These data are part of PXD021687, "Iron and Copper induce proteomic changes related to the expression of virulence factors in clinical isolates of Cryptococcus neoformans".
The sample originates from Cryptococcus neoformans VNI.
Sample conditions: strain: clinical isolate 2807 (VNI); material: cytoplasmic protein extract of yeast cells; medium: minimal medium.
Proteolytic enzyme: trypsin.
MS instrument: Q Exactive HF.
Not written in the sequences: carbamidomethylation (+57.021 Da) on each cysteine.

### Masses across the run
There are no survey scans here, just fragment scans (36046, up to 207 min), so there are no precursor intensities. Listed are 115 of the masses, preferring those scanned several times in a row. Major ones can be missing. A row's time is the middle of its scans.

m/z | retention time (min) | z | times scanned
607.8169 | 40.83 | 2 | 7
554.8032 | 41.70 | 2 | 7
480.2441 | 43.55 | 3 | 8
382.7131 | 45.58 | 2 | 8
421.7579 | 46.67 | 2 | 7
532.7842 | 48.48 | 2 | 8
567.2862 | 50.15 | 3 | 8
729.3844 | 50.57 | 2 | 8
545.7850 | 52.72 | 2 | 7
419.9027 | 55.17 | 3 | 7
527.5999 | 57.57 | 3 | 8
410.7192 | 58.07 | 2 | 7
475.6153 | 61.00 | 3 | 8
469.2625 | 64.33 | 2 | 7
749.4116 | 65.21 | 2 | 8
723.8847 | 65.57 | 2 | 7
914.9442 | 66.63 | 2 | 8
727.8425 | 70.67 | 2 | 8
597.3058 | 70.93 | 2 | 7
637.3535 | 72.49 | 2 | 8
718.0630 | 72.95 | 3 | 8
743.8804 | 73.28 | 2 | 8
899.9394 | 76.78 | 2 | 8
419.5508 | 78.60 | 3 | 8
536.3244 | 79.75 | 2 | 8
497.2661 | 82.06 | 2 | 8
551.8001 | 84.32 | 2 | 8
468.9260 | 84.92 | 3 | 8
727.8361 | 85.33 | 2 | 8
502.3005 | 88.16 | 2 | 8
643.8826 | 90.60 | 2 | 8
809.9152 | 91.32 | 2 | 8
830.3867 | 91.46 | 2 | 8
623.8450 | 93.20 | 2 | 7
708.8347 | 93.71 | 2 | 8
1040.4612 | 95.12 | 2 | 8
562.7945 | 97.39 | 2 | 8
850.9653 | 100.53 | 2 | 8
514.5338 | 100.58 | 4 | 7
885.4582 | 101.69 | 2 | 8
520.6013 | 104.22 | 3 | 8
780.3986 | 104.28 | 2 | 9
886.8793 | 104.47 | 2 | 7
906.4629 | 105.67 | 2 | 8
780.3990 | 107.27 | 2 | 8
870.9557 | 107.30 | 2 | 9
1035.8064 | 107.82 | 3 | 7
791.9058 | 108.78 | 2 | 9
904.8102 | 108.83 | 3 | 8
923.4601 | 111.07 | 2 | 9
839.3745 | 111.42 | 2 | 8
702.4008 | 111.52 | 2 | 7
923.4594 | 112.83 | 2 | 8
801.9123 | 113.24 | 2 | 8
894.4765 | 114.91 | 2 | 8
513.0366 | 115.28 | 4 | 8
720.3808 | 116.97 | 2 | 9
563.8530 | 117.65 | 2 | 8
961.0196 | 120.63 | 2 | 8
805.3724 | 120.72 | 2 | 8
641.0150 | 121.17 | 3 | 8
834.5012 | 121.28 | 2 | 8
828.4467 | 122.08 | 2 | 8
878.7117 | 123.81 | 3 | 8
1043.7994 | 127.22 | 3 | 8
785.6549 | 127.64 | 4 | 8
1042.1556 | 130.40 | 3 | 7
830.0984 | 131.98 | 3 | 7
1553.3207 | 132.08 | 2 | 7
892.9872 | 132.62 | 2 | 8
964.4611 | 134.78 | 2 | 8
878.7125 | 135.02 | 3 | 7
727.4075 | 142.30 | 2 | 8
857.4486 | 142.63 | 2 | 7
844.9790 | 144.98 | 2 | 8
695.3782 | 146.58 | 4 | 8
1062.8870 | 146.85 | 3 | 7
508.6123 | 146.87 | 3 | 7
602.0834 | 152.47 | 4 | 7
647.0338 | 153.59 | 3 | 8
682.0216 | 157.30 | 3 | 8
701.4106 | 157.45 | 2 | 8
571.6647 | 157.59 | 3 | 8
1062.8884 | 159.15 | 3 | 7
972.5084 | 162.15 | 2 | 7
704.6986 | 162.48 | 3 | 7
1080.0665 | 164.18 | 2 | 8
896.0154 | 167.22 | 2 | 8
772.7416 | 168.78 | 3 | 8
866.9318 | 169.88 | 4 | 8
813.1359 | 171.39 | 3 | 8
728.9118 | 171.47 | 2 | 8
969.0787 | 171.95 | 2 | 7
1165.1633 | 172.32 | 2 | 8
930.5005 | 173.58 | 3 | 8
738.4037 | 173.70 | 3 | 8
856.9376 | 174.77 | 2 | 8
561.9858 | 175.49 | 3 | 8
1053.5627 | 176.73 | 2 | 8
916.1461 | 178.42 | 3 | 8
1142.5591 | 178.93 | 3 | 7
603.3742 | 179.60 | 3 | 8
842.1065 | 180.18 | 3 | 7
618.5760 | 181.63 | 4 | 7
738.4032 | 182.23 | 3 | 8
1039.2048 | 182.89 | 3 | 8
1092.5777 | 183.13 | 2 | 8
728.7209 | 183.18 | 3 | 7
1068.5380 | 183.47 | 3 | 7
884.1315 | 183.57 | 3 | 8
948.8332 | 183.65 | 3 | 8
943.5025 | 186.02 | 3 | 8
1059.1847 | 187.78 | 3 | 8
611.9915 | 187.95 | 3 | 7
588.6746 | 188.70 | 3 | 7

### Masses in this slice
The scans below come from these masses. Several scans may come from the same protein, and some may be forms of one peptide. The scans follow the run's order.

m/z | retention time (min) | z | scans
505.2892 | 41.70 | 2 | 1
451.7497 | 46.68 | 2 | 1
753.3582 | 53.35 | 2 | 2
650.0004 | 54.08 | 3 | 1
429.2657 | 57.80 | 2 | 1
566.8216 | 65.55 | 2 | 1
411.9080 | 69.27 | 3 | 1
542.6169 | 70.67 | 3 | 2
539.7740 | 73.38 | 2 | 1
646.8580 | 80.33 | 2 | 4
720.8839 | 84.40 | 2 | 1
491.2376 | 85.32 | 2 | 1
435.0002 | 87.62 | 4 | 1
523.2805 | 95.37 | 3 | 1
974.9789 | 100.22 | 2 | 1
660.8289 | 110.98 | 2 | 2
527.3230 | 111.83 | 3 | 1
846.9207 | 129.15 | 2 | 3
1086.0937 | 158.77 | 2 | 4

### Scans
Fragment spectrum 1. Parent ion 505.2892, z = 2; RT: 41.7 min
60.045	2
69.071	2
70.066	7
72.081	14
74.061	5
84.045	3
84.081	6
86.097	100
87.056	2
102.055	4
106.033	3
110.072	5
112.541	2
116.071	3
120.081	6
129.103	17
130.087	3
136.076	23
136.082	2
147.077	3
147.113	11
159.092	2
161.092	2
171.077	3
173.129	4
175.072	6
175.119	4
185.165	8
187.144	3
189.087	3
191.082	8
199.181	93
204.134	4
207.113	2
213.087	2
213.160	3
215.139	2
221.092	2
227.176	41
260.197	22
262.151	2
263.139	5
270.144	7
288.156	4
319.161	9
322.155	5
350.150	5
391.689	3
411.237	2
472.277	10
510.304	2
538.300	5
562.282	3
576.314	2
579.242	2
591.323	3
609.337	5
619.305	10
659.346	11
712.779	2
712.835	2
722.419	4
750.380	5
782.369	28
Proposed peptide: SSILHPDLK, probability 99%
Peak annotations:
60.045	2	a(1)
69.071	2	?
70.066	7	P immonium
72.081	14	?
74.061	5	?
84.045	3	?
84.081	6	K-17 immonium
86.097	100	L/I immonium
87.056	2	?
102.055	4	?
106.033	3	?
110.072	5	H immonium
112.541	2	?
116.071	3	?
120.081	6	?
129.103	17	y(1)-18
130.087	3	y(1)-17
136.076	23	?
136.082	2	?
147.077	3	a(2)
147.113	11	y(1)
159.092	2	?
161.092	2	?
171.077	3	?
173.129	4	?
175.072	6	b(2)
175.119	4	?
185.165	8	?
187.144	3	?
189.087	3	?
191.082	8	?
199.181	93	?
204.134	4	?
207.113	2	?
213.087	2	?
213.160	3	?
215.139	2	?
221.092	2	?
227.176	41	?
260.197	22	y(2)
262.151	2	?
263.139	5	?
270.144	7	b(3)-18
288.156	4	b(3)
319.161	9	?
322.155	5	?
350.150	5	?
391.689	3	?
411.237	2	?
472.277	10	y(4)
510.304	2	a(5)
538.300	5	b(5)
562.282	3	?
576.314	2	?
579.242	2	?
591.323	3	y(5)-18
609.337	5	y(5)
619.305	10	?
659.346	11	?
712.779	2	?
712.835	2	?
722.419	4	y(6)
750.380	5	b(7)
782.369	28	?

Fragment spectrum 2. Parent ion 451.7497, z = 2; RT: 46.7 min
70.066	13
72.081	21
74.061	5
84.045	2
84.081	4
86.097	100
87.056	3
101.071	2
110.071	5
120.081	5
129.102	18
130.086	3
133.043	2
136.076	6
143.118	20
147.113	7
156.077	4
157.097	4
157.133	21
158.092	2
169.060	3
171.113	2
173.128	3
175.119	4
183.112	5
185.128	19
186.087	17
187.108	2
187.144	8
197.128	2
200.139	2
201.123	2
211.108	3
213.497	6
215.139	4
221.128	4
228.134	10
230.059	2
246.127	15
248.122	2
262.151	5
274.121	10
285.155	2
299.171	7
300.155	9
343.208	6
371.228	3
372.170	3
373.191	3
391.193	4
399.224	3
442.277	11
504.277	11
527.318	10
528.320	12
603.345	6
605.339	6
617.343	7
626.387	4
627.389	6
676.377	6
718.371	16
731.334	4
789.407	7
Proposed peptide: IADVLESR, probability 99%
Peak annotations:
70.066	13	?
72.081	21	V immonium
74.061	5	?
84.045	2	E-18 immonium
84.081	4	?
86.097	100	L/I immonium
87.056	3	?
101.071	2	?
110.071	5	?
120.081	5	?
129.102	18	?
130.086	3	?
133.043	2	?
136.076	6	?
143.118	20	?
147.113	7	?
156.077	4	?
157.097	4	?
157.133	21	a(2)
158.092	2	y(1)-17
169.060	3	?
171.113	2	?
173.128	3	?
175.119	4	y(1)
183.112	5	?
185.128	19	b(2)
186.087	17	?
187.108	2	?
187.144	8	?
197.128	2	?
200.139	2	?
201.123	2	?
211.108	3	?
213.497	6	?
215.139	4	?
221.128	4	?
228.134	10	?
230.059	2	?
246.127	15	?
248.122	2	?
262.151	5	y(2)
274.121	10	?
285.155	2	?
299.171	7	?
300.155	9	b(3)
343.208	6	?
371.228	3	a(4)
372.170	3	?
373.191	3	?
391.193	4	y(3)
399.224	3	b(4)
442.277	11	?
504.277	11	y(4)
527.318	10	?
528.320	12	?
603.345	6	y(5)
605.339	6	?
617.343	7	?
626.387	4	?
627.389	6	?
676.377	6	?
718.371	16	y(6)
731.334	4	?
789.407	7	y(7)

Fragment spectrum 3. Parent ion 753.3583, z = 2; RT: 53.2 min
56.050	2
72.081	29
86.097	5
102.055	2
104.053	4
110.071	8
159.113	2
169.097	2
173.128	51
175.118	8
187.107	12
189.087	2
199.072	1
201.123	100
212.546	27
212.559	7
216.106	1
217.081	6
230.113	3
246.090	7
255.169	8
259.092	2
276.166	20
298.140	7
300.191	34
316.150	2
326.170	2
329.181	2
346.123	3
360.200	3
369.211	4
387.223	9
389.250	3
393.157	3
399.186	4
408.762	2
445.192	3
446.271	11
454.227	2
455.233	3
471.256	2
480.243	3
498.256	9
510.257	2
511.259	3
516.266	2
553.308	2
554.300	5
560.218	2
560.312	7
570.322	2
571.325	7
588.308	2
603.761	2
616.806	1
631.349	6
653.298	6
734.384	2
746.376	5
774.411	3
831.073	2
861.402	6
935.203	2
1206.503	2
Proposed peptide: SIVSEEDDANGITR, probability 99%
Peak annotations:
56.050	2	?
72.081	29	V immonium
86.097	5	L/I immonium
102.055	2	E immonium
104.053	4	?
110.071	8	?
159.113	2	int VS-28
169.097	2	int VS-18
173.128	51	a(2)
175.118	8	y(1)
187.107	12	int VS
189.087	2	int SE-28
199.072	1	int SE-18
201.123	100	b(2)
212.546	27	?
212.559	7	?
216.106	1	?
217.081	6	int SE
230.113	3	?
246.090	7	?
255.169	8	?
259.092	2	int EE
276.166	20	y(2)
298.140	7	int VSE-18
300.191	34	b(3)
316.150	2	int VSE
326.170	2	?
329.181	2	?
346.123	3	int SEE
360.200	3	?
369.211	4	b(4)-18
387.223	9	b(4)
389.250	3	y(3)
393.157	3	?
399.186	4	?
408.762	2	?
445.192	3	int VSEE
446.271	11	y(4)
454.227	2	?
455.233	3	?
471.256	2	?
480.243	3	?
498.256	9	b(5)-18
510.257	2	?
511.259	3	?
516.266	2	b(5)
553.308	2	?
554.300	5	?
560.218	2	?
560.312	7	y(5)
570.322	2	?
571.325	7	?
588.308	2	?
603.761	2	y(11)^2
616.806	1	?
631.349	6	y(6)
653.298	6	y(12)^2
734.384	2	?
746.376	5	y(7)
774.411	3	?
831.073	2	?
861.402	6	y(8)
935.203	2	?
1206.503	2	?
Likely interfering peptide: MNFSHGSYEYHQSVIDNAR, charge 3, m/z 752.34; its peaks: b(2) 246.09, y(3) 360.20, b(3) 393.16, y(5) 588.31, y(7) 774.41

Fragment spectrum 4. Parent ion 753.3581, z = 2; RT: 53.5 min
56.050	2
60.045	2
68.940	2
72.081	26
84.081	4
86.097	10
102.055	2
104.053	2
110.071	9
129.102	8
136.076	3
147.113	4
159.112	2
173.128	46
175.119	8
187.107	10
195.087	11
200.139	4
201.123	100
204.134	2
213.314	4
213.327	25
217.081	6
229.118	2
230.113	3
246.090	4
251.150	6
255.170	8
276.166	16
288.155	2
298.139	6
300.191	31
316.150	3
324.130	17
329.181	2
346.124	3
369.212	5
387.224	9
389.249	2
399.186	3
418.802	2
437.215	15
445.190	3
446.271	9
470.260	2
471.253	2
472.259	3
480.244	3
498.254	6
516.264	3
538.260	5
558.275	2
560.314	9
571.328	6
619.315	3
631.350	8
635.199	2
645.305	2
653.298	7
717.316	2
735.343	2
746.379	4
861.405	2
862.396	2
Same precursor as scan 3 and at about the same time. Shared peaks include scan 3's y(2), y(3), y(4), y(5), y(6), y(7), y(8) and y(12)^2.
Proposed peptide: SIVSEEDDANGITR, probability 99%
Peak annotations:
56.050	2	?
60.045	2	a(1)
68.940	2	?
72.081	26	V immonium
84.081	4	?
86.097	10	L/I immonium
102.055	2	E immonium
104.053	2	?
110.071	9	?
129.102	8	?
136.076	3	?
147.113	4	?
159.112	2	int VS-28
173.128	46	a(2)
175.119	8	y(1)
187.107	10	int VS
195.087	11	?
200.139	4	?
201.123	100	b(2)
204.134	2	?
213.314	4	?
213.327	25	?
217.081	6	int SE
229.118	2	?
230.113	3	?
246.090	4	?
251.150	6	?
255.170	8	?
276.166	16	y(2)
288.155	2	?
298.139	6	int VSE-18
300.191	31	b(3)
316.150	3	int VSE
324.130	17	?
329.181	2	?
346.124	3	int SEE
369.212	5	b(4)-18
387.224	9	b(4)
389.249	2	y(3)
399.186	3	?
418.802	2	?
437.215	15	?
445.190	3	int VSEE
446.271	9	y(4)
470.260	2	?
471.253	2	?
472.259	3	?
480.244	3	?
498.254	6	b(5)-18
516.264	3	b(5)
538.260	5	?
558.275	2	?
560.314	9	y(5)
571.328	6	?
619.315	3	?
631.350	8	y(6)
635.199	2	?
645.305	2	b(6)
653.298	7	y(12)^2
717.316	2	?
735.343	2	?
746.379	4	y(7)
861.405	2	y(8)
862.396	2	?

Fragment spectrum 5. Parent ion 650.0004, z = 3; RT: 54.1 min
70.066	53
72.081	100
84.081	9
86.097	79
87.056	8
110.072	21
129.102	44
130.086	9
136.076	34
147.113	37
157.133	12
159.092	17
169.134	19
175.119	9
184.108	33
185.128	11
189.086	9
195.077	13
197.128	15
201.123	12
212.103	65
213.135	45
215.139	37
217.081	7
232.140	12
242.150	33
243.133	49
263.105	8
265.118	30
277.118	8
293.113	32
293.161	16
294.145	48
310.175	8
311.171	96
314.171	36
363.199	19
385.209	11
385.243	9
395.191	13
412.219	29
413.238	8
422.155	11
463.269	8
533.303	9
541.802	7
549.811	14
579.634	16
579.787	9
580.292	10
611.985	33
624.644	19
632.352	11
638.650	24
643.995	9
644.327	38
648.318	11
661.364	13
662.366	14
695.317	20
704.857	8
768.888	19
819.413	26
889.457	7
Proposed peptide: NPVTGALHVQVHPCGAYK, probability 99%
Peak annotations:
70.066	53	P immonium
72.081	100	V immonium
84.081	9	K-17 immonium
86.097	79	L/I immonium
87.056	8	a(1)
110.072	21	H immonium
129.102	44	y(1)-18
130.086	9	y(1)-17
136.076	34	Y immonium
147.113	37	y(1)
157.133	12	int AL-28
159.092	17	?
169.134	19	int PV-28
175.119	9	?
184.108	33	a(2)
185.128	11	int AL
189.086	9	?
195.077	13	b(2)-17
197.128	15	int PV
201.123	12	int VT
212.103	65	b(2)
213.135	45	?
215.139	37	?
217.081	7	?
232.140	12	?
242.150	33	int GAL
243.133	49	?
263.105	8	?
265.118	30	?
277.118	8	?
293.113	32	?
293.161	16	b(3)-18
294.145	48	b(3)-17
310.175	8	y(2)
311.171	96	b(3)
314.171	36	?
363.199	19	y(3)-18
385.209	11	?
385.243	9	?
395.191	13	b(4)-17
412.219	29	b(4)
413.238	8	?
422.155	11	?
463.269	8	?
533.303	9	?
541.802	7	?
549.811	14	b(11)-18^2
579.634	16	y(16)^3
579.787	9	y(10)^2
580.292	10	y(10)^2+i
611.985	33	y(17)^3
624.644	19	?
632.352	11	?
638.650	24	?
643.995	9	precursor-18^3
644.327	38	precursor-17^3
648.318	11	y(11)^2
661.364	13	?
662.366	14	?
695.317	20	y(6)
704.857	8	y(12)^2
768.888	19	y(14)^2
819.413	26	y(15)^2
889.457	7	?

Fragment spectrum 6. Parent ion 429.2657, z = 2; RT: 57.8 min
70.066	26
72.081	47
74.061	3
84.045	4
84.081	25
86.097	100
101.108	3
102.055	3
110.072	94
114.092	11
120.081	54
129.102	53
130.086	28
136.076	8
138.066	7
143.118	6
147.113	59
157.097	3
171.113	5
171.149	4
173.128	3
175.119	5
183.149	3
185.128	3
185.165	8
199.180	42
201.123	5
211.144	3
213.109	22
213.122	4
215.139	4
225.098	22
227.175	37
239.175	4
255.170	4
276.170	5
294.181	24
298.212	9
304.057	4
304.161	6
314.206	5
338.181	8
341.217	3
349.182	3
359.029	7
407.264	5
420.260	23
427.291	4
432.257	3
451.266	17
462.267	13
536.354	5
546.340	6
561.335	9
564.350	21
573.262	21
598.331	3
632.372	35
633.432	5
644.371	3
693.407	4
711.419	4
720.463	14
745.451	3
Proposed peptide: HSILLFK, probability 99%
Peak annotations:
70.066	26	?
72.081	47	?
74.061	3	?
84.045	4	?
84.081	25	K-17 immonium
86.097	100	L/I immonium
101.108	3	K immonium
102.055	3	?
110.072	94	H immonium
114.092	11	?
120.081	54	F immonium
129.102	53	y(1)-18
130.086	28	y(1)-17
136.076	8	?
138.066	7	?
143.118	6	?
147.113	59	y(1)
157.097	3	?
171.113	5	?
171.149	4	?
173.128	3	int SI-28
175.119	5	?
183.149	3	?
185.128	3	?
185.165	8	?
199.180	42	int IL-28
201.123	5	int SI
211.144	3	?
213.109	22	?
213.122	4	?
215.139	4	?
225.098	22	b(2)
227.175	37	int IL
239.175	4	?
255.170	4	?
276.170	5	y(2)-18
294.181	24	y(2)
298.212	9	?
304.057	4	?
304.161	6	?
314.206	5	int SIL
338.181	8	b(3)
341.217	3	?
349.182	3	?
359.029	7	?
407.264	5	y(3)
420.260	23	precursor-18^2
427.291	4	int SILL
432.257	3	?
451.266	17	b(4)
462.267	13	?
536.354	5	a(5)
546.340	6	b(5)-18
561.335	9	?
564.350	21	b(5)
573.262	21	?
598.331	3	?
632.372	35	?
633.432	5	y(5)
644.371	3	?
693.407	4	b(6)-18
711.419	4	b(6)
720.463	14	y(6)
745.451	3	?

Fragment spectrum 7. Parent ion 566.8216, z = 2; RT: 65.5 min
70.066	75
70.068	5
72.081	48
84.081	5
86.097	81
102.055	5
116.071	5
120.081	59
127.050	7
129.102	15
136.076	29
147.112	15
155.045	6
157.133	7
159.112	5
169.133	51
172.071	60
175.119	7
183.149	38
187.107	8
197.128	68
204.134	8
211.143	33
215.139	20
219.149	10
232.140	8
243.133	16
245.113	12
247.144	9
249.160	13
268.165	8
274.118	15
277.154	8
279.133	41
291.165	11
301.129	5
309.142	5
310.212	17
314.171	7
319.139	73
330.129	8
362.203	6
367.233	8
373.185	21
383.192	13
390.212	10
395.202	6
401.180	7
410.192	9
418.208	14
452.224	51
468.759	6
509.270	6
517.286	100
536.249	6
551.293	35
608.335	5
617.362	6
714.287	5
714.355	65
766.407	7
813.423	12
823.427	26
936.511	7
Proposed peptide: VPLGGTVFASGK, probability 99%
Peak annotations:
70.066	75	P immonium
70.068	5	?
72.081	48	V immonium
84.081	5	K-17 immonium
86.097	81	L/I immonium
102.055	5	?
116.071	5	?
120.081	59	F immonium
127.050	7	?
129.102	15	y(1)-18
136.076	29	?
147.112	15	y(1)
155.045	6	?
157.133	7	?
159.112	5	?
169.133	51	a(2)
172.071	60	?
175.119	7	?
183.149	38	int PL-28
187.107	8	y(2)-17
197.128	68	b(2)
204.134	8	y(2)
211.143	33	int PL
215.139	20	?
219.149	10	int VF-28
232.140	8	?
243.133	16	?
245.113	12	?
247.144	9	int VF
249.160	13	?
268.165	8	int PLG
274.118	15	?
277.154	8	?
279.133	41	?
291.165	11	y(3)
301.129	5	?
309.142	5	?
310.212	17	b(3)
314.171	7	?
319.139	73	?
330.129	8	?
362.203	6	y(4)
367.233	8	b(4)
373.185	21	?
383.192	13	?
390.212	10	?
395.202	6	?
401.180	7	?
410.192	9	?
418.208	14	?
452.224	51	?
468.759	6	y(10)^2
509.270	6	y(5)
517.286	100	y(11)^2
536.249	6	?
551.293	35	?
608.335	5	y(6)
617.362	6	?
714.287	5	?
714.355	65	?
766.407	7	y(8)
813.423	12	?
823.427	26	y(9)
936.511	7	y(10)

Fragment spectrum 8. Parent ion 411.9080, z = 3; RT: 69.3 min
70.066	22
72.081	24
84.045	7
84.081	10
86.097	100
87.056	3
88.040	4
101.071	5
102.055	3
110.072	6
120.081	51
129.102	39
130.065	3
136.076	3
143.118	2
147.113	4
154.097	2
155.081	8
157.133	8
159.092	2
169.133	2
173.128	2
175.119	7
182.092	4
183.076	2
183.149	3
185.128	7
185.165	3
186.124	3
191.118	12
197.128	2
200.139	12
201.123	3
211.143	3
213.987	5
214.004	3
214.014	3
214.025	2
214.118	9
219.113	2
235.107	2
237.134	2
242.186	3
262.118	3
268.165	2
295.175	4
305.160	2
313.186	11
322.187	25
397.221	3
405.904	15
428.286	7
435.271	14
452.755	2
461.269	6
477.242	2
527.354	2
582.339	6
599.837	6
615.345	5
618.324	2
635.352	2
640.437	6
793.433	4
Proposed peptide: QAIKPNFLFR, probability 99%
Peak annotations:
70.066	22	P immonium
72.081	24	?
84.045	7	Q-17 immonium
84.081	10	K-17 immonium
86.097	100	L/I immonium
87.056	3	N immonium
88.040	4	?
101.071	5	a(1)
102.055	3	?
110.072	6	?
120.081	51	F immonium
129.102	39	?
130.065	3	?
136.076	3	?
143.118	2	?
147.113	4	?
154.097	2	?
155.081	8	?
157.133	8	int AI-28
159.092	2	?
169.133	2	?
173.128	2	?
175.119	7	y(1)
182.092	4	b(2)-18
183.076	2	b(2)-17
183.149	3	?
185.128	7	int AI
185.165	3	?
186.124	3	?
191.118	12	?
197.128	2	?
200.139	12	?
201.123	3	?
211.143	3	?
213.987	5	?
214.004	3	?
214.014	3	?
214.025	2	?
214.118	9	?
219.113	2	?
235.107	2	?
237.134	2	?
242.186	3	int IK
262.118	3	int NF
268.165	2	?
295.175	4	b(3)-18
305.160	2	y(2)-17
313.186	11	b(3)
322.187	25	y(2)
397.221	3	y(6)^2
405.904	15	precursor-18^3
428.286	7	?
435.271	14	y(3)
452.755	2	y(7)-17^2
461.269	6	y(7)^2
477.242	2	?
527.354	2	?
582.339	6	y(4)
599.837	6	?
615.345	5	?
618.324	2	?
635.352	2	b(6)-17
640.437	6	?
793.433	4	y(6)

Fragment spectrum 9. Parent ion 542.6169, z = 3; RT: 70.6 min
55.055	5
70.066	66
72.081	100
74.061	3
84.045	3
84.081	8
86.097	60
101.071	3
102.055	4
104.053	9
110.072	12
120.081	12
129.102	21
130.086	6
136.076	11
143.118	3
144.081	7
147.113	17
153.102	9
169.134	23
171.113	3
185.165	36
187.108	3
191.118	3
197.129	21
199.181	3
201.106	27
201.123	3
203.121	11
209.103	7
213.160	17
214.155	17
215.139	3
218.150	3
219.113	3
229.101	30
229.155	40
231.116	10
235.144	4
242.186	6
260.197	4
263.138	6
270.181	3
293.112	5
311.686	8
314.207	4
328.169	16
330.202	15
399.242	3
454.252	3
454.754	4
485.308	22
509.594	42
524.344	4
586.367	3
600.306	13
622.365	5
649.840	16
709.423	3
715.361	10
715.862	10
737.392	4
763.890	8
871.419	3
Proposed peptide: VPMVYEGLDHPQLK, probability 99%
Peak annotations:
55.055	5	?
70.066	66	P immonium
72.081	100	V immonium
74.061	3	y(1)^2
84.045	3	E-18 immonium
84.081	8	K-17 immonium
86.097	60	L/I immonium
101.071	3	Q immonium
102.055	4	E immonium
104.053	9	M immonium
110.072	12	H immonium
120.081	12	?
129.102	21	y(1)-18
130.086	6	y(1)-17
136.076	11	Y immonium
143.118	3	int GL-28
144.081	7	?
147.113	17	y(1)
153.102	9	?
169.134	23	a(2)
171.113	3	int GL
185.165	36	?
187.108	3	?
191.118	3	?
197.129	21	b(2)
199.181	3	?
201.106	27	int PM-28
201.123	3	?
203.121	11	int MV-28
209.103	7	?
213.160	17	?
214.155	17	?
215.139	3	?
218.150	3	?
219.113	3	?
229.101	30	int PM
229.155	40	?
231.116	10	int MV
235.144	4	int VY-28
242.186	6	y(2)-18
260.197	4	y(2)
263.138	6	int VY
270.181	3	?
293.112	5	int YE
311.686	8	y(5)^2
314.207	4	?
328.169	16	b(3)
330.202	15	?
399.242	3	?
454.252	3	y(8)^2
454.754	4	y(8)^2+i
485.308	22	y(4)
509.594	42	y(13)^3
524.344	4	?
586.367	3	?
600.306	13	y(10)^2
622.365	5	y(5)
649.840	16	y(11)^2
709.423	3	?
715.361	10	y(12)^2
715.862	10	y(12)^2+i
737.392	4	y(6)
763.890	8	y(13)^2
871.419	3	?

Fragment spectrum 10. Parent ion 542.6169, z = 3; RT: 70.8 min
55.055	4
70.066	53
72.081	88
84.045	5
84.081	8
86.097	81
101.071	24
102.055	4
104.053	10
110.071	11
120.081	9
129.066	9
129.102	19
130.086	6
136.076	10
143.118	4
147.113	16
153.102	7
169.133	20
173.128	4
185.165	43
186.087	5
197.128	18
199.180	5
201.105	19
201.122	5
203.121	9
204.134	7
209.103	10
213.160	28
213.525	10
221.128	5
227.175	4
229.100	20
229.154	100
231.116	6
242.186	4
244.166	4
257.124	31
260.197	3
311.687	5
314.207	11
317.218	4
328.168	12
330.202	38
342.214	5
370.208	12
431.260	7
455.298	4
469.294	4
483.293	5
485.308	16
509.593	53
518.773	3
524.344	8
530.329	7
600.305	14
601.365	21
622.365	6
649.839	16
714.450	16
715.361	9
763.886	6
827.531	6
Same precursor as scan 9 and at about the same time. Shared peaks include that scan's y(4), y(5), y(5)^2, y(10)^2, y(11)^2, y(12)^2, y(13)^2 and y(13)^3.
Proposed peptide: VPMVYEGLDHPQLK, probability 99%
Peak annotations:
55.055	4	?
70.066	53	P immonium
72.081	88	V immonium
84.045	5	E-18 immonium
84.081	8	K-17 immonium
86.097	81	L/I immonium
101.071	24	Q immonium
102.055	4	E immonium
104.053	10	M immonium
110.071	11	H immonium
120.081	9	?
129.066	9	?
129.102	19	y(1)-18
130.086	6	y(1)-17
136.076	10	Y immonium
143.118	4	?
147.113	16	y(1)
153.102	7	?
169.133	20	a(2)
173.128	4	?
185.165	43	?
186.087	5	?
197.128	18	b(2)
199.180	5	?
201.105	19	?
201.122	5	?
203.121	9	?
204.134	7	?
209.103	10	?
213.160	28	?
213.525	10	?
221.128	5	?
227.175	4	?
229.100	20	?
229.154	100	?
231.116	6	?
242.186	4	y(2)-18
244.166	4	?
257.124	31	?
260.197	3	y(2)
311.687	5	y(5)^2
314.207	11	?
317.218	4	?
328.168	12	b(3)
330.202	38	?
342.214	5	?
370.208	12	?
431.260	7	?
455.298	4	?
469.294	4	?
483.293	5	?
485.308	16	y(4)
509.593	53	y(13)^3
518.773	3	y(9)^2
524.344	8	?
530.329	7	?
600.305	14	y(10)^2
601.365	21	?
622.365	6	y(5)
649.839	16	y(11)^2
714.450	16	?
715.361	9	y(12)^2
763.886	6	y(13)^2
827.531	6	?

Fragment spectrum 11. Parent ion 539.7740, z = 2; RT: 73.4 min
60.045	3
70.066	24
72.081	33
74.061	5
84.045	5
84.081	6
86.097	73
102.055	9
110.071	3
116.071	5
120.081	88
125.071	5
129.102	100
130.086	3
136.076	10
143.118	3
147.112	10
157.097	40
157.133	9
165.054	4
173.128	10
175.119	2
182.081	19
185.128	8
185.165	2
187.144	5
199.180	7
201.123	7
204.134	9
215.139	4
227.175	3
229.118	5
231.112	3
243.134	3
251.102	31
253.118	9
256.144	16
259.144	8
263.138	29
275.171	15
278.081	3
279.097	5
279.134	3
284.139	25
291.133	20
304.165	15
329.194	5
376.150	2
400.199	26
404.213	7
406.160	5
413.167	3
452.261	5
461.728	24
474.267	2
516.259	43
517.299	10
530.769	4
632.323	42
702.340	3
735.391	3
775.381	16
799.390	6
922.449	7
Proposed peptide: unassigned

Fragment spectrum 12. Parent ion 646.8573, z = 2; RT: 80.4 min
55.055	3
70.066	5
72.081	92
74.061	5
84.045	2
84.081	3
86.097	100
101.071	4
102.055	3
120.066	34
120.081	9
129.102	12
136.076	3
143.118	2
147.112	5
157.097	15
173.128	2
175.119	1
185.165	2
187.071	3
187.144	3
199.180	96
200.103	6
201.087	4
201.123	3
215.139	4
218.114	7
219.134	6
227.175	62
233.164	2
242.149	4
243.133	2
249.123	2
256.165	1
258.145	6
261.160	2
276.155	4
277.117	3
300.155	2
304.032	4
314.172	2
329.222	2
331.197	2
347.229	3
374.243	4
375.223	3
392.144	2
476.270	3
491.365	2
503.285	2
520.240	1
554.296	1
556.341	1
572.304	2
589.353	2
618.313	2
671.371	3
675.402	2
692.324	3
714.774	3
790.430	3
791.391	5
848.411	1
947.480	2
Proposed peptide: unassigned

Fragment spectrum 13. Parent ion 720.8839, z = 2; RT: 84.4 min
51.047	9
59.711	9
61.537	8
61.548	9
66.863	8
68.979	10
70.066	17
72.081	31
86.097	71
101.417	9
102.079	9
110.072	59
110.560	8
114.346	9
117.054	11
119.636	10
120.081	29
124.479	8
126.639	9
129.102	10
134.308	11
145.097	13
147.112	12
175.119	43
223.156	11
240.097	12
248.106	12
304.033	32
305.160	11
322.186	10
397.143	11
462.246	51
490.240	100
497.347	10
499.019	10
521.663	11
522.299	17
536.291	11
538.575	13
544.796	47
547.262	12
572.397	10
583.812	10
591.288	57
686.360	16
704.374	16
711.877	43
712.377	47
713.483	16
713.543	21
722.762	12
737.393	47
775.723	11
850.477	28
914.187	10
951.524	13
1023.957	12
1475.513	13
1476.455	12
Proposed peptide: unassigned

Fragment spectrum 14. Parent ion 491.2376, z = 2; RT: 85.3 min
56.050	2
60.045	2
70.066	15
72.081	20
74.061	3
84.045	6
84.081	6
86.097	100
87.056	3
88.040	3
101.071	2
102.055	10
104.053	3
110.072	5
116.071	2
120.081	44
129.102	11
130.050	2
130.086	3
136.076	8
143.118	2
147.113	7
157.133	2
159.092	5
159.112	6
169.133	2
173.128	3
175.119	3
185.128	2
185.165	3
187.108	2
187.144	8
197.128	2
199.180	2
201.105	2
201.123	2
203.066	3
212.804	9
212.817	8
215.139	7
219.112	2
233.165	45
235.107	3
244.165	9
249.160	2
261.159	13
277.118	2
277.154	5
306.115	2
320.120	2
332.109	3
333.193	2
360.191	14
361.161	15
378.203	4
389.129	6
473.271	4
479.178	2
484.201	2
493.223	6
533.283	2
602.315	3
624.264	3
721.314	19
Proposed peptide: IFPMCWK, probability 80%
Peak annotations:
56.050	2	?
60.045	2	?
70.066	15	P immonium
72.081	20	?
74.061	3	?
84.045	6	?
84.081	6	K-17 immonium
86.097	100	L/I immonium
87.056	3	?
88.040	3	?
101.071	2	?
102.055	10	?
104.053	3	M immonium
110.072	5	?
116.071	2	?
120.081	44	F immonium
129.102	11	y(1)-18
130.050	2	?
130.086	3	y(1)-17
136.076	8	?
143.118	2	?
147.113	7	y(1)
157.133	2	?
159.092	5	W immonium
159.112	6	?
169.133	2	?
173.128	3	?
175.119	3	?
185.128	2	?
185.165	3	?
187.108	2	?
187.144	8	?
197.128	2	?
199.180	2	?
201.105	2	?
201.123	2	?
203.066	3	?
212.804	9	?
212.817	8	?
215.139	7	?
219.112	2	?
233.165	45	a(2)
235.107	3	?
244.165	9	?
249.160	2	?
261.159	13	b(2)
277.118	2	?
277.154	5	?
306.115	2	?
320.120	2	?
332.109	3	?
333.193	2	y(2)
360.191	14	?
361.161	15	y(5)^2
378.203	4	?
389.129	6	int PMC
473.271	4	?
479.178	2	?
484.201	2	?
493.223	6	y(3)
533.283	2	?
602.315	3	?
624.264	3	y(4)
721.314	19	y(5)

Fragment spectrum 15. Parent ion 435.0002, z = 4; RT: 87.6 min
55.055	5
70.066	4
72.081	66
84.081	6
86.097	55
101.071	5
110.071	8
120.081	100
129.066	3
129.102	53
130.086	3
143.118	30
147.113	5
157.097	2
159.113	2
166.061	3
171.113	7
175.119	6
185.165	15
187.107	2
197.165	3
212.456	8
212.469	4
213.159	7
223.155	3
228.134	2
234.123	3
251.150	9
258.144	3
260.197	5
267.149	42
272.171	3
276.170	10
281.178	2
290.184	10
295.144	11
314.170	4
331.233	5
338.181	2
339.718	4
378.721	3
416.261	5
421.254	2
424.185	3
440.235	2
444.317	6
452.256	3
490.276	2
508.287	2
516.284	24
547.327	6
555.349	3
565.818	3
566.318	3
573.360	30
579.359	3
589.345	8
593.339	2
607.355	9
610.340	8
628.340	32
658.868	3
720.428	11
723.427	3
Proposed peptide: GLLHSVVGAFKPDQLR, probability 99%
Peak annotations:
55.055	5	?
70.066	4	P immonium
72.081	66	V immonium
84.081	6	K-17 immonium
86.097	55	L/I immonium
101.071	5	Q immonium
110.071	8	H immonium
120.081	100	F immonium
129.066	3	int GA
129.102	53	int VG-28
130.086	3	?
143.118	30	a(2)
147.113	5	?
157.097	2	int VG
159.113	2	int SV-28
166.061	3	?
171.113	7	b(2)
175.119	6	y(1)
185.165	15	?
187.107	2	int SV
197.165	3	?
212.456	8	?
212.469	4	?
213.159	7	?
223.155	3	int LH-28
228.134	2	int VGA
234.123	3	?
251.150	9	int LH
258.144	3	?
260.197	5	?
267.149	42	?
272.171	3	?
276.170	10	int FK
281.178	2	?
290.184	10	?
295.144	11	?
314.170	4	?
331.233	5	?
338.181	2	int LHS
339.718	4	?
378.721	3	y(6)^2
416.261	5	y(3)
421.254	2	b(4)
424.185	3	?
440.235	2	?
444.317	6	?
452.256	3	y(7)^2
490.276	2	b(5)-18
508.287	2	b(5)
516.284	24	y(9)^2
547.327	6	?
555.349	3	?
565.818	3	y(10)^2
566.318	3	y(10)^2+i
573.360	30	?
579.359	3	a(6)
589.345	8	b(6)-18
593.339	2	?
607.355	9	b(6)
610.340	8	?
628.340	32	y(5)
658.868	3	y(12)^2
720.428	11	?
723.427	3	?

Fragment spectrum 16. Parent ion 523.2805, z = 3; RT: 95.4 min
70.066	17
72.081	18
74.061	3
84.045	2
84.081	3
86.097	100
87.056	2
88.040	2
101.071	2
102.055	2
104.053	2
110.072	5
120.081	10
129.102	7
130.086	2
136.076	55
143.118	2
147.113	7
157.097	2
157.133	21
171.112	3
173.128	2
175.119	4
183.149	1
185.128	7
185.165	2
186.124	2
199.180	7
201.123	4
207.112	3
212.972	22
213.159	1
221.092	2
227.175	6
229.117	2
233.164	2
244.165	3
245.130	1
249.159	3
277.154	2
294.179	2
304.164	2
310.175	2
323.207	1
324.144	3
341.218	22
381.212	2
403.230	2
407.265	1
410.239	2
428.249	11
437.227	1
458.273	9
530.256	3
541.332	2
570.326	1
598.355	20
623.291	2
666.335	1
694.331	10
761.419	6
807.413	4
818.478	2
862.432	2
Proposed peptide: WHIDAALYGLSPPK, probability 99%
Peak annotations:
70.066	17	P immonium
72.081	18	?
74.061	3	y(1)^2
84.045	2	?
84.081	3	K-17 immonium
86.097	100	L/I immonium
87.056	2	?
88.040	2	D immonium
101.071	2	?
102.055	2	?
104.053	2	?
110.072	5	H immonium
120.081	10	?
129.102	7	y(1)-18
130.086	2	y(1)-17
136.076	55	Y immonium
143.118	2	?
147.113	7	y(1)
157.097	2	?
157.133	21	int AL-28
171.112	3	y(3)^2
173.128	2	int LS-28
175.119	4	?
183.149	1	?
185.128	7	int AL
185.165	2	?
186.124	2	?
199.180	7	?
201.123	4	int LS
207.112	3	?
212.972	22	?
213.159	1	?
221.092	2	int YG
227.175	6	?
229.117	2	int ID
233.164	2	?
244.165	3	y(2)
245.130	1	?
249.159	3	int LY-28
277.154	2	int LY
294.179	2	?
304.164	2	?
310.175	2	?
323.207	1	y(3)-18
324.144	3	b(2)
341.218	22	y(3)
381.212	2	y(7)^2
403.230	2	?
407.265	1	?
410.239	2	y(4)-18
428.249	11	y(4)
437.227	1	b(3)
458.273	9	?
530.256	3	?
541.332	2	y(5)
570.326	1	?
598.355	20	y(6)
623.291	2	b(5)
666.335	1	a(6)
694.331	10	b(6)
761.419	6	y(7)
807.413	4	b(7)
818.478	2	?
862.432	2	?

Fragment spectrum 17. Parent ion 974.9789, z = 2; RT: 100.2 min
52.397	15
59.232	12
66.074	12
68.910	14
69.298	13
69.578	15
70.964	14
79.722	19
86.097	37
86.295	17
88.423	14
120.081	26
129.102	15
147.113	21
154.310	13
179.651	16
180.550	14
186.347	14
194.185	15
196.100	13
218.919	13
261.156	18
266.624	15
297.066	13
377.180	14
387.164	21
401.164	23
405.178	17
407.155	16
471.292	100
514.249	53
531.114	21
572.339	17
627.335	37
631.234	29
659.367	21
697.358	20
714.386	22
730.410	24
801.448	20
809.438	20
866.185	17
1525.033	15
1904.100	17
Proposed peptide: EAGFEDVESIAAASTPINK, probability 90%
Peak annotations:
52.397	15	?
59.232	12	?
66.074	12	?
68.910	14	?
69.298	13	?
69.578	15	?
70.964	14	?
79.722	19	?
86.097	37	L/I immonium
86.295	17	?
88.423	14	?
120.081	26	F immonium
129.102	15	y(1)-18
147.113	21	y(1)
154.310	13	?
179.651	16	?
180.550	14	?
186.347	14	?
194.185	15	?
196.100	13	?
218.919	13	?
261.156	18	y(2)
266.624	15	?
297.066	13	?
377.180	14	a(4)
387.164	21	b(4)-18
401.164	23	?
405.178	17	b(4)
407.155	16	?
471.292	100	y(4)
514.249	53	?
531.114	21	?
572.339	17	y(5)
627.335	37	?
631.234	29	b(6)-18
659.367	21	y(6)
697.358	20	?
714.386	22	?
730.410	24	y(7)
801.448	20	y(8)
809.438	20	?
866.185	17	?
1525.033	15	?
1904.100	17	?

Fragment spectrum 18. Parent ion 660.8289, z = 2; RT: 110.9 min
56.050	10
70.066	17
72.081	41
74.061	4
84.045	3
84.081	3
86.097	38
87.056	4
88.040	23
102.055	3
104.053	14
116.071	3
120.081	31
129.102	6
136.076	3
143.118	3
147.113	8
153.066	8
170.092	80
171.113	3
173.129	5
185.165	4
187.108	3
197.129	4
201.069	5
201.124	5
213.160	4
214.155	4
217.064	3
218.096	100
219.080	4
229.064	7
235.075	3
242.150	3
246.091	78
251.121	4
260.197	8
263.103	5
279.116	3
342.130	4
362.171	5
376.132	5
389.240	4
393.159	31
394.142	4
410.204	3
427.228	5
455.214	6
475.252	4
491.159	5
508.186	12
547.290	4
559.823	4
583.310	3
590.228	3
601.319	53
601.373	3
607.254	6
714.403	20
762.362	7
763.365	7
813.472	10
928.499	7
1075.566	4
Proposed peptide: NMFDVLPDELK, probability 99%
Peak annotations:
56.050	10	?
70.066	17	P immonium
72.081	41	V immonium
74.061	4	?
84.045	3	E-18 immonium
84.081	3	K-17 immonium
86.097	38	L/I immonium
87.056	4	a(1)
88.040	23	D immonium
102.055	3	E immonium
104.053	14	M immonium
116.071	3	?
120.081	31	F immonium
129.102	6	y(1)-18
136.076	3	?
143.118	3	?
147.113	8	y(1)
153.066	8	?
170.092	80	?
171.113	3	?
173.129	5	?
185.165	4	int VL-28
187.108	3	?
197.129	4	?
201.069	5	?
201.124	5	?
213.160	4	int VL
214.155	4	?
217.064	3	?
218.096	100	a(2)
219.080	4	?
229.064	7	b(2)-17
235.075	3	?
242.150	3	?
246.091	78	b(2)
251.121	4	int MF-28
260.197	8	y(2)
263.103	5	int FD
279.116	3	int MF
342.130	4	int PDE
362.171	5	int FDV
376.132	5	b(3)-17
389.240	4	y(3)
393.159	31	b(3)
394.142	4	int MFD
410.204	3	?
427.228	5	?
455.214	6	int LPDE
475.252	4	int FDVL
491.159	5	b(4)-17
508.186	12	b(4)
547.290	4	?
559.823	4	?
583.310	3	y(5)-18
590.228	3	b(5)-17
601.319	53	y(5)
601.373	3	?
607.254	6	b(5)
714.403	20	y(6)
762.362	7	?
763.365	7	?
813.472	10	y(7)
928.499	7	y(8)
1075.566	4	y(9)

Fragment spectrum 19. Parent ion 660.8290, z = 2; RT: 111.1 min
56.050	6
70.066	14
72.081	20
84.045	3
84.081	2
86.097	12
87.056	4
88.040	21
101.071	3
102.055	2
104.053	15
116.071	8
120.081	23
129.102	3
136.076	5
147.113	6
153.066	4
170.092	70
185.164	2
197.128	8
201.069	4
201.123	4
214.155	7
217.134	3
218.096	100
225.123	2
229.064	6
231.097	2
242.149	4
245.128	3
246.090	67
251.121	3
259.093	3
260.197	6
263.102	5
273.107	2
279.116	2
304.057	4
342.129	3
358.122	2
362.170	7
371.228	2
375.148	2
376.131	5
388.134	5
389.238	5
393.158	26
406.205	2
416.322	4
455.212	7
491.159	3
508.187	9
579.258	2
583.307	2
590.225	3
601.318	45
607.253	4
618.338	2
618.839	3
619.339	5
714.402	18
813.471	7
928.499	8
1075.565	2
The same precursor as scan 18 and at about the same time. Recurring here: scan 18's y(1), y(2), y(3), y(5), y(6), y(7), y(8) and y(9).
Proposed peptide: NMFDVLPDELK, probability 99%
Peak annotations:
56.050	6	?
70.066	14	P immonium
72.081	20	V immonium
84.045	3	E-18 immonium
84.081	2	K-17 immonium
86.097	12	L/I immonium
87.056	4	a(1)
88.040	21	D immonium
101.071	3	?
102.055	2	E immonium
104.053	15	M immonium
116.071	8	?
120.081	23	F immonium
129.102	3	y(1)-18
136.076	5	?
147.113	6	y(1)
153.066	4	?
170.092	70	?
185.164	2	?
197.128	8	?
201.069	4	?
201.123	4	?
214.155	7	?
217.134	3	?
218.096	100	a(2)
225.123	2	?
229.064	6	b(2)-17
231.097	2	?
242.149	4	?
245.128	3	?
246.090	67	b(2)
251.121	3	int MF-28
259.093	3	?
260.197	6	y(2)
263.102	5	int FD
273.107	2	?
279.116	2	int MF
304.057	4	?
342.129	3	int PDE
358.122	2	?
362.170	7	int FDV
371.228	2	y(3)-18
375.148	2	b(3)-18
376.131	5	b(3)-17
388.134	5	?
389.238	5	y(3)
393.158	26	b(3)
406.205	2	?
416.322	4	?
455.212	7	int LPDE
491.159	3	b(4)-17
508.187	9	b(4)
579.258	2	a(5)
583.307	2	y(5)-18
590.225	3	b(5)-17
601.318	45	y(5)
607.253	4	b(5)
618.338	2	?
618.839	3	?
619.339	5	?
714.402	18	y(6)
813.471	7	y(7)
928.499	8	y(8)
1075.565	2	y(9)

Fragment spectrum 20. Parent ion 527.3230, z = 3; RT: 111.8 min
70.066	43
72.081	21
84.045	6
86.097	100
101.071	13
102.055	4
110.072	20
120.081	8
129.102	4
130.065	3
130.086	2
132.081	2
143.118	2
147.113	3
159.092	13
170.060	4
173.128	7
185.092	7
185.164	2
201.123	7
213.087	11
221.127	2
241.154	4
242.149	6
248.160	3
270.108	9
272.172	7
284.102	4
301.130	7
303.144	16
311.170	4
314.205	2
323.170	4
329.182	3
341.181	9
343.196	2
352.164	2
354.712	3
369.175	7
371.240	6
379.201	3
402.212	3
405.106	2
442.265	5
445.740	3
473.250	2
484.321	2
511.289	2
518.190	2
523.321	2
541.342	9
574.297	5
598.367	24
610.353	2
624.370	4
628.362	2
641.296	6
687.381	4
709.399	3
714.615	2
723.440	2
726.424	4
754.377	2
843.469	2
Proposed peptide: VTQIVSILQGGIVPR, probability 99%
Peak annotations:
70.066	43	P immonium
72.081	21	V immonium
84.045	6	Q-17 immonium
86.097	100	L/I immonium
101.071	13	Q immonium
102.055	4	?
110.072	20	?
120.081	8	?
129.102	4	?
130.065	3	?
130.086	2	?
132.081	2	?
143.118	2	?
147.113	3	?
159.092	13	?
170.060	4	?
173.128	7	a(2)
185.092	7	?
185.164	2	?
201.123	7	b(2)
213.087	11	?
221.127	2	?
241.154	4	?
242.149	6	int QI
248.160	3	?
270.108	9	?
272.172	7	y(2)
284.102	4	?
301.130	7	?
303.144	16	?
311.170	4	b(3)-18
314.205	2	int SIL
323.170	4	?
329.182	3	b(3)
341.181	9	?
343.196	2	int TQI
352.164	2	?
354.712	3	?
369.175	7	?
371.240	6	y(3)
379.201	3	?
402.212	3	?
405.106	2	?
442.265	5	b(4)
445.740	3	?
473.250	2	?
484.321	2	y(4)
511.289	2	?
518.190	2	?
523.321	2	b(5)-18
541.342	9	?
574.297	5	?
598.367	24	y(6)
610.353	2	b(6)-18
624.370	4	?
628.362	2	b(6)
641.296	6	?
687.381	4	?
709.399	3	y(7)-17
714.615	2	?
723.440	2	b(7)-18
726.424	4	y(7)
754.377	2	?
843.469	2	?

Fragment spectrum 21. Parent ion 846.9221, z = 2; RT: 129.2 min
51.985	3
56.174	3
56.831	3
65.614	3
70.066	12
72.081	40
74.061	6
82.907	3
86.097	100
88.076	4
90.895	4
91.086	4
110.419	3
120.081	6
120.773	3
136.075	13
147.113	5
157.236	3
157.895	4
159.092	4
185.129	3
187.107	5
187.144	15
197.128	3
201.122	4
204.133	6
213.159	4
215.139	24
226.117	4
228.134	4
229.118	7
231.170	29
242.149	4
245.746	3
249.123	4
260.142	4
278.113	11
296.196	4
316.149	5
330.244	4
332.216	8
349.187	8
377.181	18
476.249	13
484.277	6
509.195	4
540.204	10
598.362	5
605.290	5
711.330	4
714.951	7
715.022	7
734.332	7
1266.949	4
Proposed peptide: unidentified

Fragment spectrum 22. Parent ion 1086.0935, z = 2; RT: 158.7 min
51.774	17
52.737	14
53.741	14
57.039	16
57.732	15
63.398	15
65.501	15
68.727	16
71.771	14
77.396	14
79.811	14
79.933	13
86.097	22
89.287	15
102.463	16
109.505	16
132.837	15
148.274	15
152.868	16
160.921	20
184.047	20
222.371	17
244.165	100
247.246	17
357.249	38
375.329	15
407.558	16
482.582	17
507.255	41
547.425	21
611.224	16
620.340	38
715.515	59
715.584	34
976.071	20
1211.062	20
Proposed peptide: RVANCFFLAISILQFFPK, probability 60%
Peak annotations:
51.774	17	?
52.737	14	?
53.741	14	?
57.039	16	?
57.732	15	?
63.398	15	?
65.501	15	?
68.727	16	?
71.771	14	?
77.396	14	?
79.811	14	?
79.933	13	?
86.097	22	L/I immonium
89.287	15	?
102.463	16	?
109.505	16	?
132.837	15	?
148.274	15	?
152.868	16	?
160.921	20	?
184.047	20	?
222.371	17	?
244.165	100	y(2)
247.246	17	?
357.249	38	?
375.329	15	?
407.558	16	?
482.582	17	?
507.255	41	?
547.425	21	?
611.224	16	?
620.340	38	?
715.515	59	?
715.584	34	?
976.071	20	?
1211.062	20	?

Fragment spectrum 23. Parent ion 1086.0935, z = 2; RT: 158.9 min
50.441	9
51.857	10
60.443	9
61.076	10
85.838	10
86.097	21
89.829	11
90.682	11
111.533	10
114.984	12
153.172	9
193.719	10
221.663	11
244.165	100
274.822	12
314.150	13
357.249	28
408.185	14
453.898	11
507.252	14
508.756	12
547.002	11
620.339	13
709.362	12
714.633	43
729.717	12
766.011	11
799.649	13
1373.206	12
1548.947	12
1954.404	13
Proposed peptide: RVANCFFLAISILQFFPK, probability 60%
Peak annotations:
50.441	9	?
51.857	10	?
60.443	9	?
61.076	10	?
85.838	10	?
86.097	21	L/I immonium
89.829	11	?
90.682	11	?
111.533	10	?
114.984	12	?
153.172	9	?
193.719	10	?
221.663	11	?
244.165	100	y(2)
274.822	12	?
314.150	13	?
357.249	28	?
408.185	14	?
453.898	11	?
507.252	14	?
508.756	12	?
547.002	11	?
620.339	13	?
709.362	12	?
714.633	43	?
729.717	12	?
766.011	11	?
799.649	13	?
1373.206	12	?
1548.947	12	?
1954.404	13	?

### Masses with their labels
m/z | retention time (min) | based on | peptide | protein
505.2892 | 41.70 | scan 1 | SSILHPDLK | Taurine catabolism dioxygenase TauD (J9VTG4)
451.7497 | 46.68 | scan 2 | IADVLESR | cAMP-dependent protein kinase regulatory subunit (J9VH50)
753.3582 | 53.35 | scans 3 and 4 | SIVSEEDDANGITR | Taurine catabolism dioxygenase TauD (J9VTG4)
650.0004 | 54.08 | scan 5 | NPVTGALHVQVHPCGAYK | Taurine catabolism dioxygenase TauD (J9VTG4)
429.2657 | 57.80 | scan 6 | HSILLFK | Taurine catabolism dioxygenase TauD (J9VTG4)
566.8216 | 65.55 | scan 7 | VPLGGTVFASGK | Taurine catabolism dioxygenase TauD (J9VTG4)
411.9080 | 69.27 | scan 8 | QAIKPNFLFR | cAMP-dependent protein kinase regulatory subunit (J9VH50)
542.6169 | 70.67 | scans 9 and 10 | VPMVYEGLDHPQLK | Taurine catabolism dioxygenase TauD (J9VTG4)
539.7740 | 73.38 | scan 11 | unlabelled | -
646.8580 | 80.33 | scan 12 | unlabelled | -
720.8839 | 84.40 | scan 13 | unlabelled | -
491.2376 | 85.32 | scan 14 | IFPMCWK (uncertain) | Taurine catabolism dioxygenase TauD (J9VTG4), if the peptide is right
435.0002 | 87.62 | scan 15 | GLLHSVVGAFKPDQLR | Taurine catabolism dioxygenase TauD (J9VTG4)
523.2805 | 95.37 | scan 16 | WHIDAALYGLSPPK | Taurine catabolism dioxygenase TauD (J9VTG4)
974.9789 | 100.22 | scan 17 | EAGFEDVESIAAASTPINK | Poly(A) RNA polymerase mitochondrial-like central palm domain-containing protein (J9VL70)
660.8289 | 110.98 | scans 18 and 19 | NMFDVLPDELK | Taurine catabolism dioxygenase TauD (J9VTG4)
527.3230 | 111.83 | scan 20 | VTQIVSILQGGIVPR | Poly(A) RNA polymerase mitochondrial-like central palm domain-containing protein (J9VL70)
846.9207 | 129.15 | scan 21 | unlabelled | -
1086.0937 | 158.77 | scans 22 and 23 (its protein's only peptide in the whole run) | RVANCFFLAISILQFFPK (uncertain) | Phospholipid-transporting ATPase (J9VZ19), if the peptide is right (rests on one peptide)

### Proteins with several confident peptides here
- Scans 1, 3, 4, 5, 6, 7, 9, 10, 15, 16, 18 and 19: 9 peptides of Taurine catabolism dioxygenase TauD (CNAG_01542, J9VTG4). These scans cover residues 105-111, 146-154, 170-183, 193-206, 210-223, 252-274, 333-350 and 408-423 of its 448 residues. Scan 14 may belong here too.
- Scans 2 and 8: 2 peptides of cAMP-dependent protein kinase regulatory subunit (CNAG_00570, J9VH50). These scans cover residues 212-221 and 365-372 of its 482 residues.
- Scans 17 and 20: 2 peptides of Poly(A) RNA polymerase mitochondrial-like central palm domain-containing protein (CNAG_01157, J9VL70). These scans cover residues 170-188 and 354-368 of its 481 residues.